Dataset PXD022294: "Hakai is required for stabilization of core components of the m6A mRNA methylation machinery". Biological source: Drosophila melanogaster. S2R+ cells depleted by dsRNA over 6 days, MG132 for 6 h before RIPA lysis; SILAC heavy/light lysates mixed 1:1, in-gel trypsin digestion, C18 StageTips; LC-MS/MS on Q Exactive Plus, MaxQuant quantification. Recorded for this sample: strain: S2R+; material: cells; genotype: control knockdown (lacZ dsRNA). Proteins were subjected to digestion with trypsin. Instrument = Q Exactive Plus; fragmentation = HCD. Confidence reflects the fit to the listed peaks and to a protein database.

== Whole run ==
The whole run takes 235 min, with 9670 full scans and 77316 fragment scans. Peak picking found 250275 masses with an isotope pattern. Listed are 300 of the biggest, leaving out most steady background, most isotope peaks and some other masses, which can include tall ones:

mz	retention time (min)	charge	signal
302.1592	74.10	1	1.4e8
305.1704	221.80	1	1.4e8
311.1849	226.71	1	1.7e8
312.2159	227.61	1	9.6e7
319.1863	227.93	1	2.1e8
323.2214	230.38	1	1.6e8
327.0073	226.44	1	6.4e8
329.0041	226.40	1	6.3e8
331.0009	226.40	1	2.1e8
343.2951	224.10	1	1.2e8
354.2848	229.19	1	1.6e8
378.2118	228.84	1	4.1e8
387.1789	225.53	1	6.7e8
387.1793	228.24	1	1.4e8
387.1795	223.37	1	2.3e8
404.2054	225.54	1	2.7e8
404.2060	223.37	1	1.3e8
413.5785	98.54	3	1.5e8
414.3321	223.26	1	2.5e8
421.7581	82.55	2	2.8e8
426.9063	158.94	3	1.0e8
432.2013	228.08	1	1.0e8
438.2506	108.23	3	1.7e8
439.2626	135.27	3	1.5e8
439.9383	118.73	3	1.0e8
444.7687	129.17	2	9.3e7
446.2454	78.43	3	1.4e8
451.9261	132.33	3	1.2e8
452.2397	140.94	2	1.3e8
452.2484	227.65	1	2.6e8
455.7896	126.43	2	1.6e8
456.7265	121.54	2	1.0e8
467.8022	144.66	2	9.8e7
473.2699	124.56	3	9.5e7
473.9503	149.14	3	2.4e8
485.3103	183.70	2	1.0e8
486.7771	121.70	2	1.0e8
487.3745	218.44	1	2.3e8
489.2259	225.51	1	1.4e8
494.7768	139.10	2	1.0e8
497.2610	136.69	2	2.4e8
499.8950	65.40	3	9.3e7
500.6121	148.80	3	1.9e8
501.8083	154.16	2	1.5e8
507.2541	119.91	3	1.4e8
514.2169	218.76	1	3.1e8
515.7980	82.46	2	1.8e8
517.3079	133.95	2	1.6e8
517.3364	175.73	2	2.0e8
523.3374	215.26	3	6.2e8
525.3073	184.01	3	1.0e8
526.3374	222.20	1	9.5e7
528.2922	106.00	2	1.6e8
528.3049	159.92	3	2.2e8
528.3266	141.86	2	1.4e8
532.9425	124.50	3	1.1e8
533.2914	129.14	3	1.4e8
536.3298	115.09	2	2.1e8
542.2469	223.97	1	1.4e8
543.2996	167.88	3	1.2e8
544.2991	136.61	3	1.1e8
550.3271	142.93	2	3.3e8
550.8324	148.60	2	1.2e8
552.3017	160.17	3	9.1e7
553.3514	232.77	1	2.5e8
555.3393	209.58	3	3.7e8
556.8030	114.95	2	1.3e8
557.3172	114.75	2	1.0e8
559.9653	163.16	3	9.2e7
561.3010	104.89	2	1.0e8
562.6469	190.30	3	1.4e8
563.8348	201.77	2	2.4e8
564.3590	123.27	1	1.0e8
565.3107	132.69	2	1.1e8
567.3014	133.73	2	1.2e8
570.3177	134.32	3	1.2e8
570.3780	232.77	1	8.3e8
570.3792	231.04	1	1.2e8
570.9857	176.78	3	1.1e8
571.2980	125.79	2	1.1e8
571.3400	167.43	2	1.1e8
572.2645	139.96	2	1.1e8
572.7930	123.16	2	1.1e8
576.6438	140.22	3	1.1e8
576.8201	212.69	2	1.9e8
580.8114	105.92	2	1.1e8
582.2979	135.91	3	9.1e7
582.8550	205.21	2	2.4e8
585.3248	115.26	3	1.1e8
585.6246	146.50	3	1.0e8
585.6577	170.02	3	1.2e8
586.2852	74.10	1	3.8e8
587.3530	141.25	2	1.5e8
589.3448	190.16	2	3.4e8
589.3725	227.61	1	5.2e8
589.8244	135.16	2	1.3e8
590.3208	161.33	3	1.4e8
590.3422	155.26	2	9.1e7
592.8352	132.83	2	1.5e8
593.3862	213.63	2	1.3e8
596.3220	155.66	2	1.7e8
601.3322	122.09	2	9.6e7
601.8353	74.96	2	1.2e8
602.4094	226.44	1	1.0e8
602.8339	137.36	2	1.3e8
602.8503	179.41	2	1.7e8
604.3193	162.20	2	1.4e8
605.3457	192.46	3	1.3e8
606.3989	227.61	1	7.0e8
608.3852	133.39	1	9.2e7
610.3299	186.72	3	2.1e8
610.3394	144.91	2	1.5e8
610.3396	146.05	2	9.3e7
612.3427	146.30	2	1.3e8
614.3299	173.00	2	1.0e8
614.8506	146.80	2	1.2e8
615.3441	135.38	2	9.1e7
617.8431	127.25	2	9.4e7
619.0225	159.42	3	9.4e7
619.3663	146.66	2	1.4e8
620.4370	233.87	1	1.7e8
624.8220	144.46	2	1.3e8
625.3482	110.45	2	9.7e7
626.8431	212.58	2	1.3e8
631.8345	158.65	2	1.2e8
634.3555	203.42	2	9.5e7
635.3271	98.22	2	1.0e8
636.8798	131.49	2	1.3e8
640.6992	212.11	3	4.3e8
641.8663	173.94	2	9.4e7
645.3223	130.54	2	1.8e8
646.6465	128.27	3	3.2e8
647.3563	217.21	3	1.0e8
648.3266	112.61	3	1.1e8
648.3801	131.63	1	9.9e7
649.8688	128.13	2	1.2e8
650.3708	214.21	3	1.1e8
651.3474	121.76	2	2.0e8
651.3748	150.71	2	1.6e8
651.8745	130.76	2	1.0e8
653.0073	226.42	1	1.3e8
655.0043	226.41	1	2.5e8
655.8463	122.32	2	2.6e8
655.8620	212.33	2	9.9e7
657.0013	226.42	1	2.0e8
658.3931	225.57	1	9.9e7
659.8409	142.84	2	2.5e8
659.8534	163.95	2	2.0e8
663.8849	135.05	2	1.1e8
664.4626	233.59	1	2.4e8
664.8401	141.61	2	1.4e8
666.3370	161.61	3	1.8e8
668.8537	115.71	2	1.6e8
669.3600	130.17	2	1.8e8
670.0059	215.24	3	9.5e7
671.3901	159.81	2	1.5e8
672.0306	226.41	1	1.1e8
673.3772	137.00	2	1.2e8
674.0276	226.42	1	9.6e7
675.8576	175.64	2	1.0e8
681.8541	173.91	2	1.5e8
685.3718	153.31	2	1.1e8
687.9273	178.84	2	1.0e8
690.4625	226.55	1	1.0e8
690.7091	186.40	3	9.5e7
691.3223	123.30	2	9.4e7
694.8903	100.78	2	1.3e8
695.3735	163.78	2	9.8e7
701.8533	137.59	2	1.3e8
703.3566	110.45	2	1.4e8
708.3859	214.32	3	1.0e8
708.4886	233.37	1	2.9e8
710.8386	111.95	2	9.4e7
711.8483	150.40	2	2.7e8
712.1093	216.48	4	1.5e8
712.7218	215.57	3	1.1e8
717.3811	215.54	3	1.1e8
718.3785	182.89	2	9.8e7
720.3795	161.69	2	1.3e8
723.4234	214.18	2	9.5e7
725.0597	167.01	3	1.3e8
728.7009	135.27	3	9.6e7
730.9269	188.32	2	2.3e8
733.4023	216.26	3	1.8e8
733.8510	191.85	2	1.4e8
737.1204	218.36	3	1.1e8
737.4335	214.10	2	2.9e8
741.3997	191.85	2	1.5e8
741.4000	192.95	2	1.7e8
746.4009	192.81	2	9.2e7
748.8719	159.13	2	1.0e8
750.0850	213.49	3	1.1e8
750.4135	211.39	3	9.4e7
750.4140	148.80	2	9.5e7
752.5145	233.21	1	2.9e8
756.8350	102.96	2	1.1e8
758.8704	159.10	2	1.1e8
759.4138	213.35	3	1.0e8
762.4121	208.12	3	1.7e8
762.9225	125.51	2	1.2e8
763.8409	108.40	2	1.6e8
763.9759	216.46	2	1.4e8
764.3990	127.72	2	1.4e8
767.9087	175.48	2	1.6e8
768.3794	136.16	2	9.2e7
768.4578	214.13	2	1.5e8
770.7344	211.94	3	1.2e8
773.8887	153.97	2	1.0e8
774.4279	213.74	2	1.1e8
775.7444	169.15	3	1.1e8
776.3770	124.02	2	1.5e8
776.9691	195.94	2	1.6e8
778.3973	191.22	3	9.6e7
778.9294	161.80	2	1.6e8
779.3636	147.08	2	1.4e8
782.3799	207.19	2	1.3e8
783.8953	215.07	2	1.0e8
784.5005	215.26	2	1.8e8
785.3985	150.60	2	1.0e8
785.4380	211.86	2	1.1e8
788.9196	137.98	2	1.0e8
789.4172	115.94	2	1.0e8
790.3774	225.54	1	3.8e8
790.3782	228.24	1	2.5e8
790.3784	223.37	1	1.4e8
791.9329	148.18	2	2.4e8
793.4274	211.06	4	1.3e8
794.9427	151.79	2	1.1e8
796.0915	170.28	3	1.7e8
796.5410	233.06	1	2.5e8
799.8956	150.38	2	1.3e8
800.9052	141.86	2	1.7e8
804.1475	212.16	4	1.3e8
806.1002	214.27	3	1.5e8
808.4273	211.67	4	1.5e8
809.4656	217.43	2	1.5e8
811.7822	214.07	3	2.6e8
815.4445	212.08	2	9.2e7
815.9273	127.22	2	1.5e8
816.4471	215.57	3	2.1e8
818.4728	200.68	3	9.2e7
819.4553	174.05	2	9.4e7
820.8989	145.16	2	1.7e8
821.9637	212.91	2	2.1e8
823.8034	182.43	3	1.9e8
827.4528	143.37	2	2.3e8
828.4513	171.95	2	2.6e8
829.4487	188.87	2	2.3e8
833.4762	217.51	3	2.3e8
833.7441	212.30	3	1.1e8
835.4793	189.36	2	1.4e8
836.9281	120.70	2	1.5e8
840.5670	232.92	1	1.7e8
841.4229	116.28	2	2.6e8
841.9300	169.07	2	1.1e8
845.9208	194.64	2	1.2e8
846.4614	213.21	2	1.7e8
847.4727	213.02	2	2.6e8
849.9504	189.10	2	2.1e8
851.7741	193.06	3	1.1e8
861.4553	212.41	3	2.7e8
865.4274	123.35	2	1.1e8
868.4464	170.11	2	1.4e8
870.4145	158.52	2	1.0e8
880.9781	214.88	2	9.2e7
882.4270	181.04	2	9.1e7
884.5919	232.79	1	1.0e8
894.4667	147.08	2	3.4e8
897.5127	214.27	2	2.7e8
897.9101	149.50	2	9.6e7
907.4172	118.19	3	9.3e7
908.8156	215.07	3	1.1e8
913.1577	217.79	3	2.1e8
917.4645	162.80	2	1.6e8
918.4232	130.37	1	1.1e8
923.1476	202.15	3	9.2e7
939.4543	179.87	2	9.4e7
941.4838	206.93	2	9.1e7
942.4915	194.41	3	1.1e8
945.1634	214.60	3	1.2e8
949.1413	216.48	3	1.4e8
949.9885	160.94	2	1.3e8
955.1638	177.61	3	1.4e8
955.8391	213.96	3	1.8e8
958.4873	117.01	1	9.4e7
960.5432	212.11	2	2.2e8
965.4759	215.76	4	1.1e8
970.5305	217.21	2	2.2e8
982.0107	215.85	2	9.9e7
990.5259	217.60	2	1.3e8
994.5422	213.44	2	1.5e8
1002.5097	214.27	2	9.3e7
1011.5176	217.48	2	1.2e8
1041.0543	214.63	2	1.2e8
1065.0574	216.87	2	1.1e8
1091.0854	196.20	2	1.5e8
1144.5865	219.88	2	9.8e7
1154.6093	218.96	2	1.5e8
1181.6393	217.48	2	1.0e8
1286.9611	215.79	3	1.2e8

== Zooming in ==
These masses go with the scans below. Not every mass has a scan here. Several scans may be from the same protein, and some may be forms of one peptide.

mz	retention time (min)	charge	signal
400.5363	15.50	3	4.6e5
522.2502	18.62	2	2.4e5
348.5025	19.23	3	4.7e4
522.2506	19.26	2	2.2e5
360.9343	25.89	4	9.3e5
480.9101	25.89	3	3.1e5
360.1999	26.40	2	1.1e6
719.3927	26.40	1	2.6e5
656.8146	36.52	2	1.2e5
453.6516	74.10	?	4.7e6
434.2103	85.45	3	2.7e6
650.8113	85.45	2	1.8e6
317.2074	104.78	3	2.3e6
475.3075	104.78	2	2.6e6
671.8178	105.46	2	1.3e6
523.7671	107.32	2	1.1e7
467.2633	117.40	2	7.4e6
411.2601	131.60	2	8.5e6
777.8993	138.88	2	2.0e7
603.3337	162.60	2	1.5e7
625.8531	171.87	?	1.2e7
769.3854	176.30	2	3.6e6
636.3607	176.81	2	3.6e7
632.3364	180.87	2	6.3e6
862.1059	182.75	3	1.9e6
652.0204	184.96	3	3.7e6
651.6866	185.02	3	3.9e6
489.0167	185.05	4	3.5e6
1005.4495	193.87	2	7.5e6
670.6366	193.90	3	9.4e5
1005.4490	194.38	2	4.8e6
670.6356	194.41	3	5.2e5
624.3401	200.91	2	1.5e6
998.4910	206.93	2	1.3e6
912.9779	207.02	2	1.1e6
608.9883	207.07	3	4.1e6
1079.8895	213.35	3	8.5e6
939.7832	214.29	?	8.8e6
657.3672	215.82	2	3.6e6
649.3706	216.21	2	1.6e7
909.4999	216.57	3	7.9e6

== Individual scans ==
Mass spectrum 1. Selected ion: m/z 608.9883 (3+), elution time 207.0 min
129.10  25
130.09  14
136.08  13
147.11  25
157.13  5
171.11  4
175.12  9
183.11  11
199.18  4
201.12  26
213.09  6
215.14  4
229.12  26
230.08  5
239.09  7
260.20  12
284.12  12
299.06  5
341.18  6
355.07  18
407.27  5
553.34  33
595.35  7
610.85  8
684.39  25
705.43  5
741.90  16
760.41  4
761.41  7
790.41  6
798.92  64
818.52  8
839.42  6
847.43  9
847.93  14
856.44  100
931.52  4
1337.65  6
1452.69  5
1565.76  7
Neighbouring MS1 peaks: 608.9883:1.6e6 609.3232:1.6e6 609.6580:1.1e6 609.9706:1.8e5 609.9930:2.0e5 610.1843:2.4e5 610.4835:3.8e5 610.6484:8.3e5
Explained peaks: 147.11 y1; 260.20 y2; 407.27 y3; 595.35 y5; 553.34 y9^2; 610.85 y10^2; 684.39 y11^2; 741.90 y12^2; 798.92 y13^2; 856.44 y14^2; 229.12 b2; 1565.76 b13; 129.10 y1-H2O; 130.09 y1-NH3; 790.41 y13-NH3^2; 847.43 y14-H2O^2; 847.93 y14-NH3^2; 201.12 a2; 215.14 int. LT; 230.08 int. DN
Best hit: IDNDFDQRLLTSFLK, 99%
Protein: Dynein heavy chain, cytoplasmic (Dhc64C, P37276)

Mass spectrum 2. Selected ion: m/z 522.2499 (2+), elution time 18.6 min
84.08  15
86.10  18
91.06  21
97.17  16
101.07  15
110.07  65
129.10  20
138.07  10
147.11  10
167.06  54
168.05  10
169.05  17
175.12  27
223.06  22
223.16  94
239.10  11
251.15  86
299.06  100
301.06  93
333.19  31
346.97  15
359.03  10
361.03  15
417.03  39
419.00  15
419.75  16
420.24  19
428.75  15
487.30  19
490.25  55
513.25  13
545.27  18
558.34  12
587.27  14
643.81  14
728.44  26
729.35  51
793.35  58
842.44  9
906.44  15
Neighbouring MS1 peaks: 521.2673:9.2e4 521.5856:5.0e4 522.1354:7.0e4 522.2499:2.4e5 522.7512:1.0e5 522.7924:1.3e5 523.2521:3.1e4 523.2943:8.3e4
Explained peaks: 175.12 y1; 333.19 y3; 545.27 y5; 793.35 y7; 906.44 y8; 251.15 b2; 729.35 y7-CH4SO; 842.44 y8-CH4SO; 223.16 a2; 490.25 prec-CH4SO^2; 513.25 prec-H2O^2; 86.10 imm. L/I; 110.07 imm. H
Best hit: HITM(+15.99)PDGTR, 99%
Protein: Dynein heavy chain, cytoplasmic (Dhc64C, P37276)

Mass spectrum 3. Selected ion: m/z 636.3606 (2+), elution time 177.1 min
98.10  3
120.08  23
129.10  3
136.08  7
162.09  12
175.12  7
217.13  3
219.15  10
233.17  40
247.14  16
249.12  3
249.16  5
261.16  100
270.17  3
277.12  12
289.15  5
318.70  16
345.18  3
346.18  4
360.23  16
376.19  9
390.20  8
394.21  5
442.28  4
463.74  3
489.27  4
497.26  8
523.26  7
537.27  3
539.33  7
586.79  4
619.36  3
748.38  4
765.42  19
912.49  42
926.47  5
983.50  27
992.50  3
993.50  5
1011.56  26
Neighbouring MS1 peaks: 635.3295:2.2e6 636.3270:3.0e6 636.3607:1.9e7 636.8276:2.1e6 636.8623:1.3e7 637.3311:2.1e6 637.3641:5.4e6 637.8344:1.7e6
Explained peaks: 175.12 y1; 442.28 y4; 539.33 y5; 270.17 y5^2; 318.70 y6^2; 765.42 y7; 912.49 y8; 1011.56 y9; 261.16 b2; 360.23 b3; 619.36 y6-NH3; 233.17 a2; 219.15 int. FV-CO; 247.14 int. FV; 249.12 int. FE-CO; 277.12 int. FE; 376.19 int. VFE; 394.21 int. FVF; 523.26 int. FVFE; 120.08 imm. F
Best hit: IFVFEPPPGIR, 99%
Protein: Dynein heavy chain, cytoplasmic (Dhc64C, P37276)

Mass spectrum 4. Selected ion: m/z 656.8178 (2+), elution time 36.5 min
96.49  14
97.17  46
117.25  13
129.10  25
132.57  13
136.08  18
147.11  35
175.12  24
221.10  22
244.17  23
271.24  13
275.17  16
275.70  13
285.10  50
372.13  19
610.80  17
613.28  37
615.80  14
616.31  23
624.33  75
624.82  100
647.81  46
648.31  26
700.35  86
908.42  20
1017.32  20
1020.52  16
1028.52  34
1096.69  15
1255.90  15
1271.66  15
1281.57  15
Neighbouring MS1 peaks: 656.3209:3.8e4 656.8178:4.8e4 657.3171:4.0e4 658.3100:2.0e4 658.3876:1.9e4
Explained peaks: none made
Best hit: no reliable match

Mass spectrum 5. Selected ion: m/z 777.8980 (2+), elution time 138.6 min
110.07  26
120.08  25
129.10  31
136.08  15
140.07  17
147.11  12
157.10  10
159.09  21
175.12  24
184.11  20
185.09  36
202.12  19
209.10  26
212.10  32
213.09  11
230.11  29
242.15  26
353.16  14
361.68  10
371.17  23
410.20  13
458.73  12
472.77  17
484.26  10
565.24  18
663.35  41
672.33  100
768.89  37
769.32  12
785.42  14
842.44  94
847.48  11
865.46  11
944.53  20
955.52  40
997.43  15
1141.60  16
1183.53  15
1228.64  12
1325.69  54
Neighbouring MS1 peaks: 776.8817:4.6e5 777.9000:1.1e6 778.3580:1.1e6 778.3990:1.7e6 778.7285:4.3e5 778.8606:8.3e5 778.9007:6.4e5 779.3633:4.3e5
Explained peaks: 147.11 y1; 672.33 y6; 785.42 y7; 842.44 y8; 955.52 y9; 1141.60 y10; 1228.64 y11; 1325.69 y12; 663.35 y12^2; 230.11 b2; 129.10 y1-H2O; 212.10 b2-H2O; 213.09 b2-NH3; 865.46 b8-H2O; 202.12 a2; 768.89 prec-H2O^2; 157.10 int. PS-CO; 185.09 int. PS; 353.16 int. PSW-H2O; 371.17 int. PSW; 484.26 int. PSWL; 159.09 imm. W
Best hit: QTPSWLGLPNNAEK, 99%
Protein: Dynein heavy chain, cytoplasmic (Dhc64C, P37276)

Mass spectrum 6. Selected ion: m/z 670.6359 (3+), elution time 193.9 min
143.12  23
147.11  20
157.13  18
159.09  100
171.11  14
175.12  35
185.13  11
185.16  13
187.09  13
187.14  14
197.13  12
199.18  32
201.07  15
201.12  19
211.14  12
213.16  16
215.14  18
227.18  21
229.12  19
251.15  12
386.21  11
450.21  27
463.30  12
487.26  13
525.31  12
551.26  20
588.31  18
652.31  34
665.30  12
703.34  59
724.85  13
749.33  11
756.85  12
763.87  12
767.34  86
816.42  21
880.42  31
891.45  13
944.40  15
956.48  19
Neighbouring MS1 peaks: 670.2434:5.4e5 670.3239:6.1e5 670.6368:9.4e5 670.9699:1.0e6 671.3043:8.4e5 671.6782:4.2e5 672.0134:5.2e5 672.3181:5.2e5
Explained peaks: 175.12 y1; 450.21 y4; 551.26 y5; 652.31 y6; 767.34 y7; 880.42 y8; 171.11 b2; 944.40 b8; 386.21 y4-CH4SO; 487.26 y5-CH4SO; 588.31 y6-CH4SO; 703.34 y7-CH4SO; 749.33 y7-H2O; 816.42 y8-CH4SO; 143.12 a2; 187.14 int. TL-CO; 197.13 int. TL-H2O; 201.12 int. LD-CO; 215.14 int. TL; 229.12 int. LD; 159.09 imm. W
Best hit: VAC(+125.05)DTLDTWIDTTAM(+15.99)GR, 99%
Protein: Dynein heavy chain, cytoplasmic (Dhc64C, P37276)

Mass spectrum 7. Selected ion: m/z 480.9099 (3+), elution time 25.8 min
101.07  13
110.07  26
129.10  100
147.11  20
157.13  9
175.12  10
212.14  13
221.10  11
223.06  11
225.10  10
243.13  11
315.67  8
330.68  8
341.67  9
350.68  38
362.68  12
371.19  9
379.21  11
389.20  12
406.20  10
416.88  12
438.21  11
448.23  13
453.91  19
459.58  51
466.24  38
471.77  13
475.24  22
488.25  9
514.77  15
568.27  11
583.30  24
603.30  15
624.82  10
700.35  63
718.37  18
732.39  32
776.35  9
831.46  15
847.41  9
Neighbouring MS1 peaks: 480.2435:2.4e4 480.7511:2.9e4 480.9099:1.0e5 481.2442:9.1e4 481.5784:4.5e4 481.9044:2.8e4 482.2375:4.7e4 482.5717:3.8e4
Explained peaks: 175.12 y1; 379.21 y3; 466.24 y4; 603.30 y5; 700.35 y6; 350.68 y6^2; 514.77 y9^2; 583.30 y10^2; 389.20 y10^3; 438.21 y11^3; 371.19 b6^2; 488.25 b8^2; 448.23 y4-H2O; 341.67 y6-H2O^2; 406.20 y7-NH3^2; 212.14 b2-CH4SO; 362.68 b6-NH3^2; 459.58 prec-CH4SO^3; 475.24 prec-NH3^3; 225.10 int. HS; 101.07 imm. Q; 110.07 imm. H
Best hit: KM(+15.99)HSLQPHSGFR, 99%
Protein: Dynein heavy chain, cytoplasmic (Dhc64C, P37276)

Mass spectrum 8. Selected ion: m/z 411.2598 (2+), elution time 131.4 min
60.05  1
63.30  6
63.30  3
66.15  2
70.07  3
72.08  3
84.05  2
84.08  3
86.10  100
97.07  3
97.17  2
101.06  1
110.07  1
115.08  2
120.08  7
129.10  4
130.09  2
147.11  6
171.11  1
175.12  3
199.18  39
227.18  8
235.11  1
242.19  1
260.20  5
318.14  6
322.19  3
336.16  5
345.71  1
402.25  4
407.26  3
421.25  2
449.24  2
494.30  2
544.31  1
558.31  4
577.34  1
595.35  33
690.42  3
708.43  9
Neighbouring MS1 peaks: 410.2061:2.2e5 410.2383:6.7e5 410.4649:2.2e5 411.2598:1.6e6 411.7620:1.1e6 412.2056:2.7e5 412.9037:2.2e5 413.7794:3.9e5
Relative to scan 1, the neutral mass is about 1003.44 Da lighter. The peaks in common include that scan's y1, y2, y3 and y5.
Explained peaks: 147.11 y1; 260.20 y2; 407.26 y3; 494.30 y4; 595.35 y5; 708.43 y6; 227.18 b2; 129.10 y1-H2O; 130.09 y1-NH3; 242.19 y2-H2O; 577.34 y5-H2O; 690.42 y6-H2O; 345.71 y6-H2O^2; 544.31 b5-H2O; 199.18 a2; 402.25 prec-H2O^2; 235.11 int. SF; 318.14 int. TSF-H2O; 336.16 int. TSF; 449.24 int. LTSF; 60.05 imm. S; 84.08 imm. K-NH3; 86.10 imm. L/I; 120.08 imm. F
Best hit: LLTSFLK, 99%
Protein: Dynein heavy chain, cytoplasmic (Dhc64C, P37276)

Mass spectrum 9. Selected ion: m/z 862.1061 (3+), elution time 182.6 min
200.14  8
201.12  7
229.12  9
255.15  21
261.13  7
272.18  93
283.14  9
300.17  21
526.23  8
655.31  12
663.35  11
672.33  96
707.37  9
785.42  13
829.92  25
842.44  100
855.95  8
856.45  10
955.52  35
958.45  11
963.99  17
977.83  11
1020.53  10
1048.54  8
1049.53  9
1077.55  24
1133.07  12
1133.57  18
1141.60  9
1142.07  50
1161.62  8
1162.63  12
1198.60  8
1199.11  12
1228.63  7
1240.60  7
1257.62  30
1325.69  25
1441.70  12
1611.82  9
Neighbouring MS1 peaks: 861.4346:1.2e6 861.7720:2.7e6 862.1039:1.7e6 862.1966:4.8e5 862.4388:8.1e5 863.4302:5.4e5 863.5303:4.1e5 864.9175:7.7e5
Explained peaks: 672.33 y6; 785.42 y7; 842.44 y8; 955.52 y9; 1141.60 y10; 1228.63 y11; 1325.69 y12; 663.35 y12^2; 855.95 y15^2; 963.99 y17^2; 1020.53 y18^2; 1077.55 y19^2; 1142.07 y20^2; 300.17 b2; 1257.62 b10; 1441.70 b12; 655.31 y6-NH3; 1133.07 y20-H2O^2; 1133.57 y20-NH3^2; 526.23 b4-NH3; 1240.60 b10-NH3; 272.18 a2; 856.45 y15^2 M+1
Best hit: WIENLTDRQTPSWLGLPNNAEK with an M+2 precursor, 99%
Protein: Dynein heavy chain, cytoplasmic (Dhc64C, P37276)

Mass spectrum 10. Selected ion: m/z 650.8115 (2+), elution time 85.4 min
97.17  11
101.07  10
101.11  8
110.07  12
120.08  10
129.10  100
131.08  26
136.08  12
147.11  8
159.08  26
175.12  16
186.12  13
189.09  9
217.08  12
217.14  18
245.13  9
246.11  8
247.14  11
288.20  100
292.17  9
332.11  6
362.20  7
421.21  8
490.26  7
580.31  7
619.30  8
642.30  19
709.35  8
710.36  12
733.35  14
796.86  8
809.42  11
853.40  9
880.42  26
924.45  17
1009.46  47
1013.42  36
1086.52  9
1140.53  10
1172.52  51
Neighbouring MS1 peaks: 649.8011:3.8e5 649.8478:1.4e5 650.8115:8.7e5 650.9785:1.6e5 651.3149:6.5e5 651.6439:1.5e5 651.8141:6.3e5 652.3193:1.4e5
Explained peaks: 175.12 y1; 288.20 y2; 490.26 y4; 733.35 y6; 880.42 y7; 1009.46 y8; 1172.52 y9; 292.17 b2; 421.21 b3; 1013.42 b8; 101.11 a1; 642.30 prec-NH3^2; 189.09 int. ES-CO; 217.08 int. ES; 332.11 int. ESD; 120.08 imm. F; 136.08 imm. Y
Best hit: KYEFNESDLR, 99%
Protein: Dynein heavy chain, cytoplasmic (Dhc64C, P37276)

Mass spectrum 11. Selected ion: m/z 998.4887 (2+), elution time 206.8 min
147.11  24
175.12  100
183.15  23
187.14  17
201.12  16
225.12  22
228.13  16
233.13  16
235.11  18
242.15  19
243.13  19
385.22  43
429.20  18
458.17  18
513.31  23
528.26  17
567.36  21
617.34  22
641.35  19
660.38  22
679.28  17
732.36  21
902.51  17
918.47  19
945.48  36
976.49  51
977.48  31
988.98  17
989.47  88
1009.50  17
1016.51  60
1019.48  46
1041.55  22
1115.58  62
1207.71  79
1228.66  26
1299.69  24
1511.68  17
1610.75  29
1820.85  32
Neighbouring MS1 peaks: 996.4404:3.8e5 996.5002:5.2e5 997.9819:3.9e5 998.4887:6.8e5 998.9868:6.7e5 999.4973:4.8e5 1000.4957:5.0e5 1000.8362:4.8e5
Explained peaks: 175.12 y1; 617.34 y7; 732.36 y8; 945.48 y10; 1016.51 y11; 1115.58 y12; 1228.66 y13; 1299.69 y14; 235.11 b2; 385.22 y4-NH3; 641.35 y14-H2O^2; 679.28 b6-H2O; 228.13 int. GGL
Best hit: SFEADFALVANVDGASGGLR, 90%
Protein: Dynein heavy chain, cytoplasmic (Dhc64C, P37276)

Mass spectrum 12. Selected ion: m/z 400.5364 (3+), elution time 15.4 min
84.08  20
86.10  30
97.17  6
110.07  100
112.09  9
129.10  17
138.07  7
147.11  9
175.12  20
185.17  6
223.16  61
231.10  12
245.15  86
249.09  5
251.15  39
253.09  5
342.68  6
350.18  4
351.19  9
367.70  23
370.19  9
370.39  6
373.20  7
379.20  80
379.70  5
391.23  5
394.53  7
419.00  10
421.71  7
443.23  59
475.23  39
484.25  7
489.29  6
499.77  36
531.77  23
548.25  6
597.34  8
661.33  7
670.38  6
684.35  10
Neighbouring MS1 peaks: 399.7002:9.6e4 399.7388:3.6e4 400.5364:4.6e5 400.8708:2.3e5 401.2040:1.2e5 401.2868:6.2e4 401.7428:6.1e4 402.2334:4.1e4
Relative to scan 2, this peptide measures about 156.10 Da heavier. Shared peaks include scan 2's b2 and y1. Shifted by that mass: scan 2's y3 to 489.29 (y4 here).
Explained peaks: 175.12 y1; 489.29 y4; 245.15 y4^2; 351.19 y6^2; 475.23 y8^2; 531.77 y9^2; 251.15 b2; 684.35 y6-NH3; 342.68 y6-NH3^2; 443.23 y8-CH4SO^2; 499.77 y9-CH4SO^2; 223.16 a2; 379.20 prec-CH4SO^3; 394.53 prec-H2O^3; 249.09 int. TM(+15.99); 86.10 imm. L/I; 110.07 imm. H; 112.09 imm. R-NH3
Best hit: HITM(+15.99)PDGTRR, 99%
Protein: Dynein heavy chain, cytoplasmic (Dhc64C, P37276)

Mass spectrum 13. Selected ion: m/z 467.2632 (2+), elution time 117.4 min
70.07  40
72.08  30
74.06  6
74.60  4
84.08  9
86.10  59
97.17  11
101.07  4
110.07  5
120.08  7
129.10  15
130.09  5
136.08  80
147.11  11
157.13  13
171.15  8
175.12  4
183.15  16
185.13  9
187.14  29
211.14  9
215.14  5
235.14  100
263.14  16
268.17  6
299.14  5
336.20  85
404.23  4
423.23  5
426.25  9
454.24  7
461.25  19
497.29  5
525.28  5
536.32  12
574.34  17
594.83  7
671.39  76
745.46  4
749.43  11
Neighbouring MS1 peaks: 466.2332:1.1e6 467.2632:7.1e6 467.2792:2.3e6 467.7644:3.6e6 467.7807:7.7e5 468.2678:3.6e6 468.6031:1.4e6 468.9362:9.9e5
Explained peaks: 147.11 y1; 404.23 y3; 461.25 y4; 574.34 y5; 671.39 y6; 336.20 y6^2; 263.14 b2; 129.10 y1-H2O; 130.09 y1-NH3; 235.14 a2; 183.15 int. PL-CO; 211.14 int. PL; 268.17 int. PLG; 454.24 int. PLGW; 525.28 int. PLGWA; 70.07 imm. P; 72.08 imm. V; 84.08 imm. K-NH3; 86.10 imm. L/I; 136.08 imm. Y
Best hit: YVPLGWAK, 99%
Protein: Dynein heavy chain, cytoplasmic (Dhc64C, P37276)

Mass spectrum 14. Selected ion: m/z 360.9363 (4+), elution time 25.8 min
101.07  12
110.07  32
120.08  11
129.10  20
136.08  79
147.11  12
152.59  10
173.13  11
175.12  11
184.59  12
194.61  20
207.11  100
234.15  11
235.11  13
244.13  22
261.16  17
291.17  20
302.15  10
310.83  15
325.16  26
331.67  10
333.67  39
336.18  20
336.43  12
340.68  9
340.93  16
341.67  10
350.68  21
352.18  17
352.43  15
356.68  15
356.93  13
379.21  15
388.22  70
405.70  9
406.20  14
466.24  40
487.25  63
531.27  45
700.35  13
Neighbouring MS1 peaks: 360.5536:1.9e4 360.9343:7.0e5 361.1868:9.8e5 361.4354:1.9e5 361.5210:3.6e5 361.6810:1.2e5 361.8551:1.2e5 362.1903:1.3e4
The same neutral mass as scan 7, at another charge and at about the same time. Recurring here: scan 7's y1, y3, y4, y6 and y6^2.
Explained peaks: 175.12 y1; 379.21 y3; 466.24 y4; 302.15 y5^2; 700.35 y6; 350.68 y6^2; 341.67 y6-H2O^2; 405.70 y7-H2O^2; 406.20 y7-NH3^2; 356.68 prec-NH3^4; 101.07 imm. Q; 110.07 imm. H; 120.08 imm. F; 356.93 prec-NH3^4 M+1
Best hit: KM(+15.99)HSLQPHSGFR, 90%
Protein: Dynein heavy chain, cytoplasmic (Dhc64C, P37276)

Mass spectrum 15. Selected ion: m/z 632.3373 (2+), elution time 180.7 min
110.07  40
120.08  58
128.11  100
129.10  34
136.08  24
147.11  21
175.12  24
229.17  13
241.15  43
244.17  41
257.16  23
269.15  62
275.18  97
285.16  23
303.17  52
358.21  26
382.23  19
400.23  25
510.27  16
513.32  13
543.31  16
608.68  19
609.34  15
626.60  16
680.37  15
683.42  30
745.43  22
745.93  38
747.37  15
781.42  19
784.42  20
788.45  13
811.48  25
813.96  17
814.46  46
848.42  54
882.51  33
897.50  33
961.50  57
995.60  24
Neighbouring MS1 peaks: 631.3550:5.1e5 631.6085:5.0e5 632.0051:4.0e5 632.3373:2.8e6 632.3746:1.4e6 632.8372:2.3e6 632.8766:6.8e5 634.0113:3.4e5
Explained peaks: 147.11 y1; 244.17 y2; 358.21 y3; 747.37 y6; 848.42 y7; 961.50 y8; 303.17 b2; 129.10 y1-H2O; 784.42 y7-CH4SO; 897.50 y8-CH4SO; 285.16 b2-H2O; 128.11 a1; 275.18 a2; 120.08 imm. F
Best hit: (+42.01)-LFLTM(+15.99)EINPK, 60%
Protein: Dynein heavy chain, cytoplasmic (Dhc64C, P37276), if the peptide is right

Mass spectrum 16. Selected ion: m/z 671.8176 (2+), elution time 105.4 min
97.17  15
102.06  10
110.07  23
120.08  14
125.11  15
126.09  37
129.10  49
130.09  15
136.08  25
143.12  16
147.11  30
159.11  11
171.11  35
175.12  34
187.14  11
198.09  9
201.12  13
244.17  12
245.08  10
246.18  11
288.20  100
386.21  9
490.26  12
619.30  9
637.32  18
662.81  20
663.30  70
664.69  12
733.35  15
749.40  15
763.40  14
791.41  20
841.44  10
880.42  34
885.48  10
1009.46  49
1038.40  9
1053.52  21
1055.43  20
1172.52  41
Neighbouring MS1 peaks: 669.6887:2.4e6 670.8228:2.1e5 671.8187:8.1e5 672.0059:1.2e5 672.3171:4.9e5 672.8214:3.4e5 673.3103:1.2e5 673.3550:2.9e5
Against scan 10, this peptide measures about 42.01 Da heavier. The peaks in common include scan 10's y1, y2, y4, y6, y7, y8 and y9. Shifted by that mass: that scan's b8 to 1055.43.
Explained peaks: 175.12 y1; 288.20 y2; 490.26 y4; 619.30 y5; 733.35 y6; 880.42 y7; 1009.46 y8; 1172.52 y9; 171.11 b1; 1055.43 b8; 1038.40 b8-NH3; 143.12 a1; 662.81 prec-H2O^2; 663.30 prec-NH3^2; 102.06 imm. E; 120.08 imm. F; 136.08 imm. Y
Best hit: (+42.01)-KYEFNESDLR, 90%
Protein: Dynein heavy chain, cytoplasmic (Dhc64C, P37276)

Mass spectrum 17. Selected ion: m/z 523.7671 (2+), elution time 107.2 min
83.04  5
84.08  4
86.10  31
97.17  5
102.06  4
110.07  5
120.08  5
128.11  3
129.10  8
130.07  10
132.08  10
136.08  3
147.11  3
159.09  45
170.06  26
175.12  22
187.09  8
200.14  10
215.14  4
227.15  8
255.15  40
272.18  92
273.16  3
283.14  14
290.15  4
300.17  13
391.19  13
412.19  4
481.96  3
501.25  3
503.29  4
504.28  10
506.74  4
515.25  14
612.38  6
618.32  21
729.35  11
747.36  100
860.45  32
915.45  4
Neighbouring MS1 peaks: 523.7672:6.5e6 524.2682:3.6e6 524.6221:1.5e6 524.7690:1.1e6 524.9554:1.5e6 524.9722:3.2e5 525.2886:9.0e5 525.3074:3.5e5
Explained peaks: 175.12 y1; 290.15 y2; 391.19 y3; 504.28 y4; 618.32 y5; 747.36 y6; 860.45 y7; 300.17 b2; 729.35 y6-H2O; 272.18 a2; 515.25 prec-NH3^2; 215.14 int. LT; 86.10 imm. L/I; 102.06 imm. E; 159.09 imm. W
Best hit: WIENLTDR, 99%
Protein: Dynein heavy chain, cytoplasmic (Dhc64C, P37276)

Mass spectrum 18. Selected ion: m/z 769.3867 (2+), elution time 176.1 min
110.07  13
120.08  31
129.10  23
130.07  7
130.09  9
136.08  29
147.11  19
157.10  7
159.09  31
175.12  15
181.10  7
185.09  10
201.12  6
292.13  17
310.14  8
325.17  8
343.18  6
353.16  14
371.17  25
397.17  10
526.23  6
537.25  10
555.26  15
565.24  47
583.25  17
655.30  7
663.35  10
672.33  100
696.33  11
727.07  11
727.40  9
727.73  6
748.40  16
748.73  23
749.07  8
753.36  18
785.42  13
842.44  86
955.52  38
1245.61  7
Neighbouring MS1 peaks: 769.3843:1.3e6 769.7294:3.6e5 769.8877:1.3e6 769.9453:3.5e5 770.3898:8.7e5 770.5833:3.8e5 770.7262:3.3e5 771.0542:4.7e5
Against scan 5, the neutral mass is about 17.02 Da lighter. Recurring here: that scan's y1, y6, y7, y8, y9 and y12^2.
Explained peaks: 147.11 y1; 672.33 y6; 785.42 y7; 842.44 y8; 955.52 y9; 663.35 y12^2; 310.14 b3; 397.17 b4; 583.25 b5; 696.33 b6; 753.36 b7; 129.10 y1-H2O; 130.09 y1-NH3; 655.30 y6-NH3; 292.13 b3-H2O; 565.24 b5-H2O; 185.09 a2; 555.26 a5; 353.16 int. PSW-H2O; 371.17 int. PSW; 526.23 int. PNNAE; 159.09 imm. W
Best hit: (-17.03)-QTPSWLGLPNNAEK, 99%
Protein: Dynein heavy chain, cytoplasmic (Dhc64C, P37276)

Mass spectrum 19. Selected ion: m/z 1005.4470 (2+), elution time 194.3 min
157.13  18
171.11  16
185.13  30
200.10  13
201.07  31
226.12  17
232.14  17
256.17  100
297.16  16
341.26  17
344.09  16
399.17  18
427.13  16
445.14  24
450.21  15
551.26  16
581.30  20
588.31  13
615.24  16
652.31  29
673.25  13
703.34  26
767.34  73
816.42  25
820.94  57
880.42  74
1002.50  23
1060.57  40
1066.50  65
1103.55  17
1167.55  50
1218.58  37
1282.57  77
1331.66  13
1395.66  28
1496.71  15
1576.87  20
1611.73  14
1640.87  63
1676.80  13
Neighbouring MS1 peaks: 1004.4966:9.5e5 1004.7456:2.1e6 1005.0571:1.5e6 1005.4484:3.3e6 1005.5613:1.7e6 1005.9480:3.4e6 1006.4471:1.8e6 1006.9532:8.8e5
Same neutral mass as scan 6, in a different charge state and at about the same time. The peaks in common include that scan's b2, y4, y5, y6, y7 and y8.
Explained peaks: 232.14 y2; 450.21 y4; 551.26 y5; 652.31 y6; 767.34 y7; 880.42 y8; 1066.50 y9; 1167.55 y10; 1282.57 y11; 1395.66 y12; 1496.71 y13; 1611.73 y14; 171.11 b2; 399.17 b3; 615.24 b5; 588.31 y6-CH4SO; 703.34 y7-CH4SO; 816.42 y8-CH4SO; 1002.50 y9-CH4SO; 1103.55 y10-CH4SO; 1218.58 y11-CH4SO; 1331.66 y12-CH4SO; 344.09 int. C(+125.05)D; 427.13 int. C(+125.05)DT-H2O; 445.14 int. C(+125.05)DT
Best hit: VAC(+125.05)DTLDTWIDTTAM(+15.99)GR, 99%
Protein: Dynein heavy chain, cytoplasmic (Dhc64C, P37276)

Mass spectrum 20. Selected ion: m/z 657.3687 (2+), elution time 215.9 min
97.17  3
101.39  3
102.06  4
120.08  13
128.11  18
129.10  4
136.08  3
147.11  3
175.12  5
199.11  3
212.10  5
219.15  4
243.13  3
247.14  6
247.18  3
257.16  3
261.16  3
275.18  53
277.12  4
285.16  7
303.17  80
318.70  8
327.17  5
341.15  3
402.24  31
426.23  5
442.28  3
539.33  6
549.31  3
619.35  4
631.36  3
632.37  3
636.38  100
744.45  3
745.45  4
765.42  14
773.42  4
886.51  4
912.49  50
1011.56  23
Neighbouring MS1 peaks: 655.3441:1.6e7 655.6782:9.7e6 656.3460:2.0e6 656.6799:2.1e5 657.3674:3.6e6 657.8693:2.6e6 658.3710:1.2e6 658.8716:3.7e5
Relative to scan 3, the neutral mass is about 42.02 Da heavier. Shared peaks include scan 3's y1, y4, y5, y6^2, y7, y8 and y9. Shifted by that mass: that scan's b2 to 303.17, b3 to 402.24.
Explained peaks: 175.12 y1; 442.28 y4; 539.33 y5; 636.38 y6; 318.70 y6^2; 765.42 y7; 912.49 y8; 1011.56 y9; 303.17 b2; 402.24 b3; 549.31 b4; 619.35 y6-NH3; 285.16 b2-H2O; 128.11 a1; 275.18 a2; 219.15 int. FV-CO; 247.14 int. FV; 277.12 int. FE; 102.06 imm. E; 120.08 imm. F
Best hit: (+42.01)-IFVFEPPPGIR, 80%
Protein: Dynein heavy chain, cytoplasmic (Dhc64C, P37276), if the peptide is right

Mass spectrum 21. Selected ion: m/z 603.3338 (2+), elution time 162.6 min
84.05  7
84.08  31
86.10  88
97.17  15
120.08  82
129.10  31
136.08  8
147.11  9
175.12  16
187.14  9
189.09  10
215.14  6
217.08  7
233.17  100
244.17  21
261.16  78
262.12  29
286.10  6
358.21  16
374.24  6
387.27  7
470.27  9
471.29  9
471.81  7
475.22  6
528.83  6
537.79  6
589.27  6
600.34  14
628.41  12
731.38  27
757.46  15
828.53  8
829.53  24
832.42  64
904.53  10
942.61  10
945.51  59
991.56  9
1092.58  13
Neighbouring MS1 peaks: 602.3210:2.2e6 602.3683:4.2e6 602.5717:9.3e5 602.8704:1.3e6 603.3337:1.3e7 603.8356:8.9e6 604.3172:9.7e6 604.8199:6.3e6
Explained peaks: 147.11 y1; 244.17 y2; 358.21 y3; 471.29 y4; 600.34 y5; 731.38 y6; 832.42 y7; 945.51 y8; 1092.58 y9; 261.16 b2; 374.24 b3; 129.10 y1-H2O; 537.79 y9-H2O^2; 233.17 a2; 187.14 int. LT-CO; 215.14 int. LT; 475.22 int. LTME; 84.05 imm. E-H2O; 84.08 imm. K-NH3; 86.10 imm. L/I; 120.08 imm. F
Best hit: LFLTMEINPK, 99%
Protein: Dynein heavy chain, cytoplasmic (Dhc64C, P37276)
Likely interfering peptide: DTSFEQLVLR (2+, m/z 604.32): 175.12 y1; 217.08 b2; 387.27 y3; 628.41 y5; 757.46 y6; 904.53 y7; 991.56 y8

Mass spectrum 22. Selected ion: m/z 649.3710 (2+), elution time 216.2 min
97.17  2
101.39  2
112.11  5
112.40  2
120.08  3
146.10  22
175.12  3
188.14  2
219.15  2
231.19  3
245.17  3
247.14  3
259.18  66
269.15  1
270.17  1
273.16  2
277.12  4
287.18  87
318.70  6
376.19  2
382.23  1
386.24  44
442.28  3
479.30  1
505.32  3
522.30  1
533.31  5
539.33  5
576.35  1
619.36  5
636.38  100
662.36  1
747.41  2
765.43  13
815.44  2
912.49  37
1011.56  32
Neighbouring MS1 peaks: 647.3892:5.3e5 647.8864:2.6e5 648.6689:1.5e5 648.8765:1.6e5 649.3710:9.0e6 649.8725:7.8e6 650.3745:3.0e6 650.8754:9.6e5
Relative to scan 3, the neutral mass is about 26.02 Da heavier. The peaks in common include that scan's y1, y4, y5, y5^2, y6^2, y7, y8 and y9. Shifted by that mass: that scan's b2 to 287.18, b3 to 386.24.
Explained peaks: 175.12 y1; 442.28 y4; 539.33 y5; 270.17 y5^2; 636.38 y6; 318.70 y6^2; 765.43 y7; 912.49 y8; 1011.56 y9; 287.18 b2; 386.24 b3; 533.31 b4; 662.36 b5; 522.30 y5-NH3; 619.36 y6-NH3; 747.41 y7-H2O; 112.11 a1; 259.18 a2; 505.32 a4; 219.15 int. FV-CO; 247.14 int. FV; 277.12 int. FE; 376.19 int. VFE; 120.08 imm. F
Best hit: (+26.02)-IFVFEPPPGIR, 90%
Protein: Dynein heavy chain, cytoplasmic (Dhc64C, P37276)

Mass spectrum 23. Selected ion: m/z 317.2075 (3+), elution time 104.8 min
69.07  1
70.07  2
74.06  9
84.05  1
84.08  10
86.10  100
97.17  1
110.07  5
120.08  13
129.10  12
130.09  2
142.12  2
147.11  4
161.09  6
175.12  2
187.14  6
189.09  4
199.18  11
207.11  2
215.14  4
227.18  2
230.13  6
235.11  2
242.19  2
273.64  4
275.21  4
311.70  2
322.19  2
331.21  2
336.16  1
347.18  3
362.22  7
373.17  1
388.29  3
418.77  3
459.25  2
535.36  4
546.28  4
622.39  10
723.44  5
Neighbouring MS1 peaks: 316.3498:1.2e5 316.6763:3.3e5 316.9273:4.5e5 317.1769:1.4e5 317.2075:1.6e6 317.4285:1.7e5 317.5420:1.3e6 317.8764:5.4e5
Compared with scan 8, this peptide measures about 128.10 Da heavier. Recurring here: scan 8's b2 and y1. Moved by the same mass: scan 8's y2 to 388.29 (y3 here), y3 to 535.36 (y4 here), y4 to 622.39 (y5 here), y5 to 723.44 (y6 here).
Explained peaks: 147.11 y1; 74.06 y1^2; 275.21 y2; 388.29 y3; 535.36 y4; 622.39 y5; 311.70 y5^2; 723.44 y6; 362.22 y6^2; 418.77 y7^2; 227.18 b2; 129.10 y1-H2O; 130.09 y1-NH3; 199.18 a2; 161.09 int. TS-CO; 187.14 int. LT-CO; 189.09 int. TS; 207.11 int. SF-CO; 215.14 int. LT; 235.11 int. SF; 242.19 int. LK; 336.16 int. TSF; 84.08 imm. K-NH3; 86.10 imm. L/I; 120.08 imm. F
Best hit: LLTSFLKK, 99%
Protein: Dynein heavy chain, cytoplasmic (Dhc64C, P37276)

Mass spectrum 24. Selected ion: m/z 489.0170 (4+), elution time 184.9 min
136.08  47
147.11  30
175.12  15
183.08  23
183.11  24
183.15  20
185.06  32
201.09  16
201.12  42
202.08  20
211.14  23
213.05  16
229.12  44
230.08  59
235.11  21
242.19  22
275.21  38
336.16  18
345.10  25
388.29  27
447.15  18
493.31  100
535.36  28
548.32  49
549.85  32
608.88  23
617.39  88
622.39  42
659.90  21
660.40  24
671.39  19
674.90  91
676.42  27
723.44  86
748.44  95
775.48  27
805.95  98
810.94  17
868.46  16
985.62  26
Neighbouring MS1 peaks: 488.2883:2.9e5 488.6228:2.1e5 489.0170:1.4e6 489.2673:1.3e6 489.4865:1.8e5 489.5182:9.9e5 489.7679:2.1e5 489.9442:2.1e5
Against scan 1, the neutral mass is about 128.10 Da heavier. Shared peaks include that scan's b2 and y1. Shifted by that mass, divided by the ion's charge: scan 1's y2 to 388.29 (y3 here), y3 to 535.36 (y4 here), y5 to 723.44 (y6 here), y9^2 to 617.39 (y10^2 here), y10^2 to 674.90 (y11^2 here).
Explained peaks: 147.11 y1; 275.21 y2; 388.29 y3; 535.36 y4; 622.39 y5; 723.44 y6; 617.39 y10^2; 674.90 y11^2; 748.44 y12^2; 805.95 y13^2; 229.12 b2; 608.88 y10-NH3^2; 201.12 a2; 202.08 int. DN-CO; 230.08 int. DN; 235.11 int. SF; 242.19 int. LK; 336.16 int. TSF; 345.10 int. DND
Best hit: IDNDFDQRLLTSFLKK, 99%
Protein: Dynein heavy chain, cytoplasmic (Dhc64C, P37276)

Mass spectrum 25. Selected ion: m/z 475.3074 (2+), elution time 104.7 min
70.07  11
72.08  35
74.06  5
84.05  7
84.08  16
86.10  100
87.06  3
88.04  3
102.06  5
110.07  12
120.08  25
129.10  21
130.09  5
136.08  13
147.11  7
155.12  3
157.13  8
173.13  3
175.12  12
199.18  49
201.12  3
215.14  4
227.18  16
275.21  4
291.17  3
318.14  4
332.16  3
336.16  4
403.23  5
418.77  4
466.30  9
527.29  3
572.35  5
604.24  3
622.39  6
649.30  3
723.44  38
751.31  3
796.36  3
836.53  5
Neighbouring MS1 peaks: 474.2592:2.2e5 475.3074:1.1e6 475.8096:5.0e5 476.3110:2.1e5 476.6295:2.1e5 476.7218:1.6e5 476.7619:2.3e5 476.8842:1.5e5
Same neutral mass as scan 23, at another charge and at about the same time. The peaks in common include that scan's b2, y1, y2, y5, y6 and y7^2.
Explained peaks: 147.11 y1; 275.21 y2; 622.39 y5; 723.44 y6; 836.53 y7; 418.77 y7^2; 227.18 b2; 129.10 y1-H2O; 130.09 y1-NH3; 199.18 a2; 466.30 prec-H2O^2; 215.14 int. LT; 318.14 int. TSF-H2O; 336.16 int. TSF; 74.06 imm. T; 84.08 imm. K-NH3; 86.10 imm. L/I; 120.08 imm. F
Best hit: LLTSFLKK, 99%
Protein: Dynein heavy chain, cytoplasmic (Dhc64C, P37276)

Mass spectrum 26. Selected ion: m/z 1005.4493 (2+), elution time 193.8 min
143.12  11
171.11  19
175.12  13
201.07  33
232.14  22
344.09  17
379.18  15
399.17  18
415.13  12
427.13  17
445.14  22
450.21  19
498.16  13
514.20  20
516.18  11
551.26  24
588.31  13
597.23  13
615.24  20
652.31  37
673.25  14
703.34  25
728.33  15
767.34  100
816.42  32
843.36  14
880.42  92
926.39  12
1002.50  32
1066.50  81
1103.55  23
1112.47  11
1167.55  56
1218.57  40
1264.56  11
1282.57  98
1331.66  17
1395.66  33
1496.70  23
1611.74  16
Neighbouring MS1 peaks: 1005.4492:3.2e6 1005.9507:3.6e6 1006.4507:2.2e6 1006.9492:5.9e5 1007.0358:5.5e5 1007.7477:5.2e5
Same neutral mass as scan 6, at another charge and at about the same time. Shared peaks include that scan's b2, y1, y4, y5, y6, y7 and y8.
Explained peaks: 175.12 y1; 232.14 y2; 379.18 y3; 450.21 y4; 551.26 y5; 652.31 y6; 767.34 y7; 880.42 y8; 1066.50 y9; 1167.55 y10; 1282.57 y11; 1395.66 y12; 1496.70 y13; 1611.74 y14; 171.11 b2; 399.17 b3; 514.20 b4; 615.24 b5; 728.33 b6; 843.36 b7; 588.31 y6-CH4SO; 703.34 y7-CH4SO; 816.42 y8-CH4SO; 1002.50 y9-CH4SO; 1103.55 y10-CH4SO; 1218.57 y11-CH4SO; 1264.56 y11-H2O; 1331.66 y12-CH4SO; 597.23 b5-H2O; 926.39 b8-H2O; 1112.47 b9-H2O; 143.12 a2; 344.09 int. C(+125.05)D; 415.13 int. AC(+125.05)D; 427.13 int. C(+125.05)DT-H2O; 445.14 int. C(+125.05)DT; 516.18 int. AC(+125.05)DT
Best hit: VAC(+125.05)DTLDTWIDTTAM(+15.99)GR, 99%
Protein: Dynein heavy chain, cytoplasmic (Dhc64C, P37276)

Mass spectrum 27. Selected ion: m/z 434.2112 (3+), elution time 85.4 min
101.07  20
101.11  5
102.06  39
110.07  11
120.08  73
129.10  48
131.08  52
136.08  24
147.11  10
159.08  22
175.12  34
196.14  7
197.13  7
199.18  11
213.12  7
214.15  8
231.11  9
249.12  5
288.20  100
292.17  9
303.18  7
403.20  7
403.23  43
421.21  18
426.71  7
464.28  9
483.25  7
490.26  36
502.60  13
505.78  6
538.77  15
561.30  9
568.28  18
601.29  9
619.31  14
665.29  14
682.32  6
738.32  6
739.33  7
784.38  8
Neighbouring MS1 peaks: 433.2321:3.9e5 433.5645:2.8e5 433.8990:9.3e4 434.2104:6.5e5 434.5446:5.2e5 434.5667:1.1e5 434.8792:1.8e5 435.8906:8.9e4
Same neutral mass as scan 10, at another charge and at about the same time. Shared peaks include that scan's b2, b3, y1, y2 and y4.
Explained peaks: 175.12 y1; 288.20 y2; 403.23 y3; 490.26 y4; 619.31 y5; 292.17 b2; 421.21 b3; 568.28 b4; 682.32 b5; 601.29 y5-H2O; 403.20 b3-H2O; 665.29 b5-NH3; 101.11 a1; 102.06 imm. E; 120.08 imm. F; 136.08 imm. Y
Best hit: KYEFNESDLR, 99%
Protein: Dynein heavy chain, cytoplasmic (Dhc64C, P37276)

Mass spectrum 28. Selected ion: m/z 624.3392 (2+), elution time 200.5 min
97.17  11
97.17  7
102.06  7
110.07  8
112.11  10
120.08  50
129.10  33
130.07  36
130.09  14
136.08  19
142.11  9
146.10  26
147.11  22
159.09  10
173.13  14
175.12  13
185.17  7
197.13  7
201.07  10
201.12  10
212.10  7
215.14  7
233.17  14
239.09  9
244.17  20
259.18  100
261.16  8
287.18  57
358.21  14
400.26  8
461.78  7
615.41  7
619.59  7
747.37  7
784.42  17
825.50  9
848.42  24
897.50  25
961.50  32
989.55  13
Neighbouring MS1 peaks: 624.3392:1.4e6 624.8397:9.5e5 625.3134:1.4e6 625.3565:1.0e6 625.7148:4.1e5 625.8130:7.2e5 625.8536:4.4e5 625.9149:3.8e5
Relative to scan 21, the neutral mass is about 42.01 Da heavier. Recurring here: that scan's y1, y2 and y3.
Explained peaks: 147.11 y1; 244.17 y2; 358.21 y3; 747.37 y6; 848.42 y7; 961.50 y8; 287.18 b2; 400.26 b3; 129.10 y1-H2O; 130.09 y1-NH3; 784.42 y7-CH4SO; 897.50 y8-CH4SO; 112.11 a1; 259.18 a2; 197.13 int. LT-H2O; 212.10 int. NP; 215.14 int. LT; 233.17 int. FL-CO; 261.16 int. FL; 102.06 imm. E; 120.08 imm. F
Best hit: (+26.02)-LFLTM(+15.99)EINPK, 80%
Protein: Dynein heavy chain, cytoplasmic (Dhc64C, P37276), if the peptide is right

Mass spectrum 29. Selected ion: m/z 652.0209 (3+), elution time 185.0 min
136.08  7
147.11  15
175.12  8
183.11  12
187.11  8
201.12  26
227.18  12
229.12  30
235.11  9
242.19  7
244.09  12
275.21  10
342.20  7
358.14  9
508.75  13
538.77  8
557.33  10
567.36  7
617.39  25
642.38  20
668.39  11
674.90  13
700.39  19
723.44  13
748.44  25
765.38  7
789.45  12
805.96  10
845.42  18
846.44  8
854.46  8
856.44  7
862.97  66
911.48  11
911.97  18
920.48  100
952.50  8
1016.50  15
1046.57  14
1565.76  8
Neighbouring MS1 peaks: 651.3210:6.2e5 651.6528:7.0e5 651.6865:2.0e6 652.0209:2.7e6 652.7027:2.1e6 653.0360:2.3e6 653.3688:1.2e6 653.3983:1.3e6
Explained peaks: 147.11 y1; 275.21 y2; 723.44 y6; 617.39 y10^2; 674.90 y11^2; 748.44 y12^2; 862.97 y14^2; 920.48 y15^2; 229.12 b2; 1565.76 b13; 854.46 y14-NH3^2; 911.48 y15-H2O^2; 911.97 y15-NH3^2; 201.12 a2; 227.18 int. LL; 235.11 int. SF; 242.19 int. LK; 244.09 int. DQ
Best hit: IDNDFDQRLLTSFLKK with an M+1 precursor, 99%
Protein: Dynein heavy chain, cytoplasmic (Dhc64C, P37276)

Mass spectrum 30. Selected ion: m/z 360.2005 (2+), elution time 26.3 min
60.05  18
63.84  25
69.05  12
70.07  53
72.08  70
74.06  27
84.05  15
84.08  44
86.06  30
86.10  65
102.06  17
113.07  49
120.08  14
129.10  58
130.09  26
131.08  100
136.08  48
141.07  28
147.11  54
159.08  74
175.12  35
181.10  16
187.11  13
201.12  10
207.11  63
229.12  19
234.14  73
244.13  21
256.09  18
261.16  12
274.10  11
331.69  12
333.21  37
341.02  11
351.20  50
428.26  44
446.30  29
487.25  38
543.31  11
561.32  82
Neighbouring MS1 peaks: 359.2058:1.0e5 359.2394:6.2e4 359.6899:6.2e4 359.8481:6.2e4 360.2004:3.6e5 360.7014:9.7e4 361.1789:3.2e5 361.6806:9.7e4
Explained peaks: 147.11 y1; 234.14 y2; 333.21 y3; 446.30 y4; 561.32 y5; 331.69 y6^2; 159.08 b2; 274.10 b3; 129.10 y1-H2O; 130.09 y1-NH3; 141.07 b2-H2O; 256.09 b3-H2O; 131.08 a2; 351.20 prec-H2O^2; 187.11 int. VS; 201.12 int. DL-CO; 229.12 int. DL; 60.05 imm. S; 72.08 imm. V; 74.06 imm. T; 84.08 imm. K-NH3; 86.10 imm. L/I
Best hit: GTDLVSK, 99%
Protein: Dynein heavy chain, cytoplasmic (Dhc64C, P37276)

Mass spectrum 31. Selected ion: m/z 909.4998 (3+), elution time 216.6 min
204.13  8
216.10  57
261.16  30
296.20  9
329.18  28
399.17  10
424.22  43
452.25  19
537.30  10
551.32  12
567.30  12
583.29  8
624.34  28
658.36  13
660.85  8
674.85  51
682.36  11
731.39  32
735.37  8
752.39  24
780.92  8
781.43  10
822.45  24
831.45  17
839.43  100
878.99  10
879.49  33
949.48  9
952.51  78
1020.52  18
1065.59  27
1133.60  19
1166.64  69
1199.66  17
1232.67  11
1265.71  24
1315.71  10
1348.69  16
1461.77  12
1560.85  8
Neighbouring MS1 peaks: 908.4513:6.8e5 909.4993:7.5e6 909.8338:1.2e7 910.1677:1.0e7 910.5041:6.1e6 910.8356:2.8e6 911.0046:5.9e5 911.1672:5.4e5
Explained peaks: 204.13 y2; 261.16 y3; 424.22 y4; 537.30 y5; 624.34 y6; 752.39 y7; 839.43 y8; 952.51 y9; 1065.59 y10; 1166.64 y11; 1265.71 y12; 1199.66 y22^2; 216.10 b2; 329.18 b3; 879.49 b8; 1348.69 b12; 674.85 b12^2; 1461.77 b13; 731.39 b13^2; 1560.85 b14; 780.92 b14^2; 831.45 b15^2; 735.37 y7-NH3; 822.45 b15-H2O^2; 878.99 b16-H2O^2; 399.17 int. PWD; 452.25 int. PPEK; 551.32 int. PPEKV; 583.29 int. PWDAL; 682.36 int. PWDALV; 781.43 b14^2 M+1
Best hit: TNLPPEKVPWDALVTLLSQSIYGGK, 99%
Protein: Dynein heavy chain, cytoplasmic (Dhc64C, P37276)

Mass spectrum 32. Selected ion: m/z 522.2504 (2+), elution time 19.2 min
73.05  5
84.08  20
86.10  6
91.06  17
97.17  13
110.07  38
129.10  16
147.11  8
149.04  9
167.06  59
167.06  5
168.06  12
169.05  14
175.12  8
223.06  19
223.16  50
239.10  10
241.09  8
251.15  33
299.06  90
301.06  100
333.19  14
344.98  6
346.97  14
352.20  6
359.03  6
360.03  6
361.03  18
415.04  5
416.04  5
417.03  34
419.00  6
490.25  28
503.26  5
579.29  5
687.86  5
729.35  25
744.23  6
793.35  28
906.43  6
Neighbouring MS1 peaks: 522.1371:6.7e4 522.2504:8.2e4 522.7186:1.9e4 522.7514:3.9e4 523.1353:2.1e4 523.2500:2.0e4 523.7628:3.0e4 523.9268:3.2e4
The same precursor as scan 2. Recurring here: that scan's b2, y1, y3, y7 and y8.
Explained peaks: 175.12 y1; 333.19 y3; 793.35 y7; 906.43 y8; 251.15 b2; 352.20 b3; 729.35 y7-CH4SO; 223.16 a2; 490.25 prec-CH4SO^2; 86.10 imm. L/I; 110.07 imm. H
Best hit: HITM(+15.99)PDGTR, 99%
Protein: Dynein heavy chain, cytoplasmic (Dhc64C, P37276)

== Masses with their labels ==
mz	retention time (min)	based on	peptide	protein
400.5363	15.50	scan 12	HITM(+15.99)PDGTRR	Dhc64C
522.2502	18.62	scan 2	HITM(+15.99)PDGTR	Dhc64C
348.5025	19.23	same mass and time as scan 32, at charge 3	HITM(+15.99)PDGTR	Dhc64C
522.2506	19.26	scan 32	HITM(+15.99)PDGTR	Dhc64C
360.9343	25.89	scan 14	KM(+15.99)HSLQPHSGFR	Dhc64C
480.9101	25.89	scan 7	KM(+15.99)HSLQPHSGFR	Dhc64C
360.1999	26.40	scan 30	GTDLVSK	Dhc64C
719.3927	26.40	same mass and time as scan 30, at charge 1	GTDLVSK	Dhc64C
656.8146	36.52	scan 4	no label	-
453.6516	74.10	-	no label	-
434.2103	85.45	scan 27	KYEFNESDLR	Dhc64C
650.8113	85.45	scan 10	KYEFNESDLR	Dhc64C
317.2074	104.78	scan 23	LLTSFLKK	Dhc64C
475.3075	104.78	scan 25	LLTSFLKK	Dhc64C
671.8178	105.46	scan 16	(+42.01)-KYEFNESDLR	Dhc64C
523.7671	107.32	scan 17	WIENLTDR	Dhc64C
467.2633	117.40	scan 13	YVPLGWAK	Dhc64C
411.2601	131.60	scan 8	LLTSFLK	Dhc64C
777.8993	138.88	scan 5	QTPSWLGLPNNAEK	Dhc64C
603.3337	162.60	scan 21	LFLTMEINPK	Dhc64C
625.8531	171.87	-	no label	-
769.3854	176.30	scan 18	(-17.03)-QTPSWLGLPNNAEK	Dhc64C
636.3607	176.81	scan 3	IFVFEPPPGIR	Dhc64C
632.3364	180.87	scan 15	(+42.01)-LFLTM(+15.99)EINPK (uncertain)	Dhc64C, if the peptide is right
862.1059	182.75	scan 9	WIENLTDRQTPSWLGLPNNAEK with an M+2 precursor	Dhc64C
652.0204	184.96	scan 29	IDNDFDQRLLTSFLKK with an M+1 precursor	Dhc64C
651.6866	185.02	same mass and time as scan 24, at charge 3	IDNDFDQRLLTSFLKK	Dhc64C
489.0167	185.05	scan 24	IDNDFDQRLLTSFLKK	Dhc64C
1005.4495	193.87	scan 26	VAC(+125.05)DTLDTWIDTTAM(+15.99)GR	Dhc64C
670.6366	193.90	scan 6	VAC(+125.05)DTLDTWIDTTAM(+15.99)GR	Dhc64C
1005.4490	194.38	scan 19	VAC(+125.05)DTLDTWIDTTAM(+15.99)GR	Dhc64C
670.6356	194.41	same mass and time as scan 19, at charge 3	VAC(+125.05)DTLDTWIDTTAM(+15.99)GR	Dhc64C
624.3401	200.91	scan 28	(+26.02)-LFLTM(+15.99)EINPK (uncertain)	Dhc64C, if the peptide is right
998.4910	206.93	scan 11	SFEADFALVANVDGASGGLR	Dhc64C
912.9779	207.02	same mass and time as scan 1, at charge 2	IDNDFDQRLLTSFLK	Dhc64C
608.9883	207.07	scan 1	IDNDFDQRLLTSFLK	Dhc64C
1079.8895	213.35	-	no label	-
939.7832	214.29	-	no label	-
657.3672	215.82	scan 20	(+42.01)-IFVFEPPPGIR (uncertain)	Dhc64C, if the peptide is right
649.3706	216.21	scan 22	(+26.02)-IFVFEPPPGIR	Dhc64C
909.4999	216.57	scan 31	TNLPPEKVPWDALVTLLSQSIYGGK	Dhc64C

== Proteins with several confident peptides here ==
- Scans 1, 2, 3, 5, 6, 7, 8, 9, 10, 11, 12, 13, 14, 16, 17, 18, 19, 21, 22, 23, 24, 25, 26, 27, 29, 30, 31 and 32: 18 peptides of Dynein heavy chain, cytoplasmic (Dhc64C, P37276). These scans cover residues 4096-4117, 4128-4138, 4180-4255, 4261-4290, 4296-4317 and 4324-4330 of its 4639 residues. Scans 15, 20 and 28 may belong here too.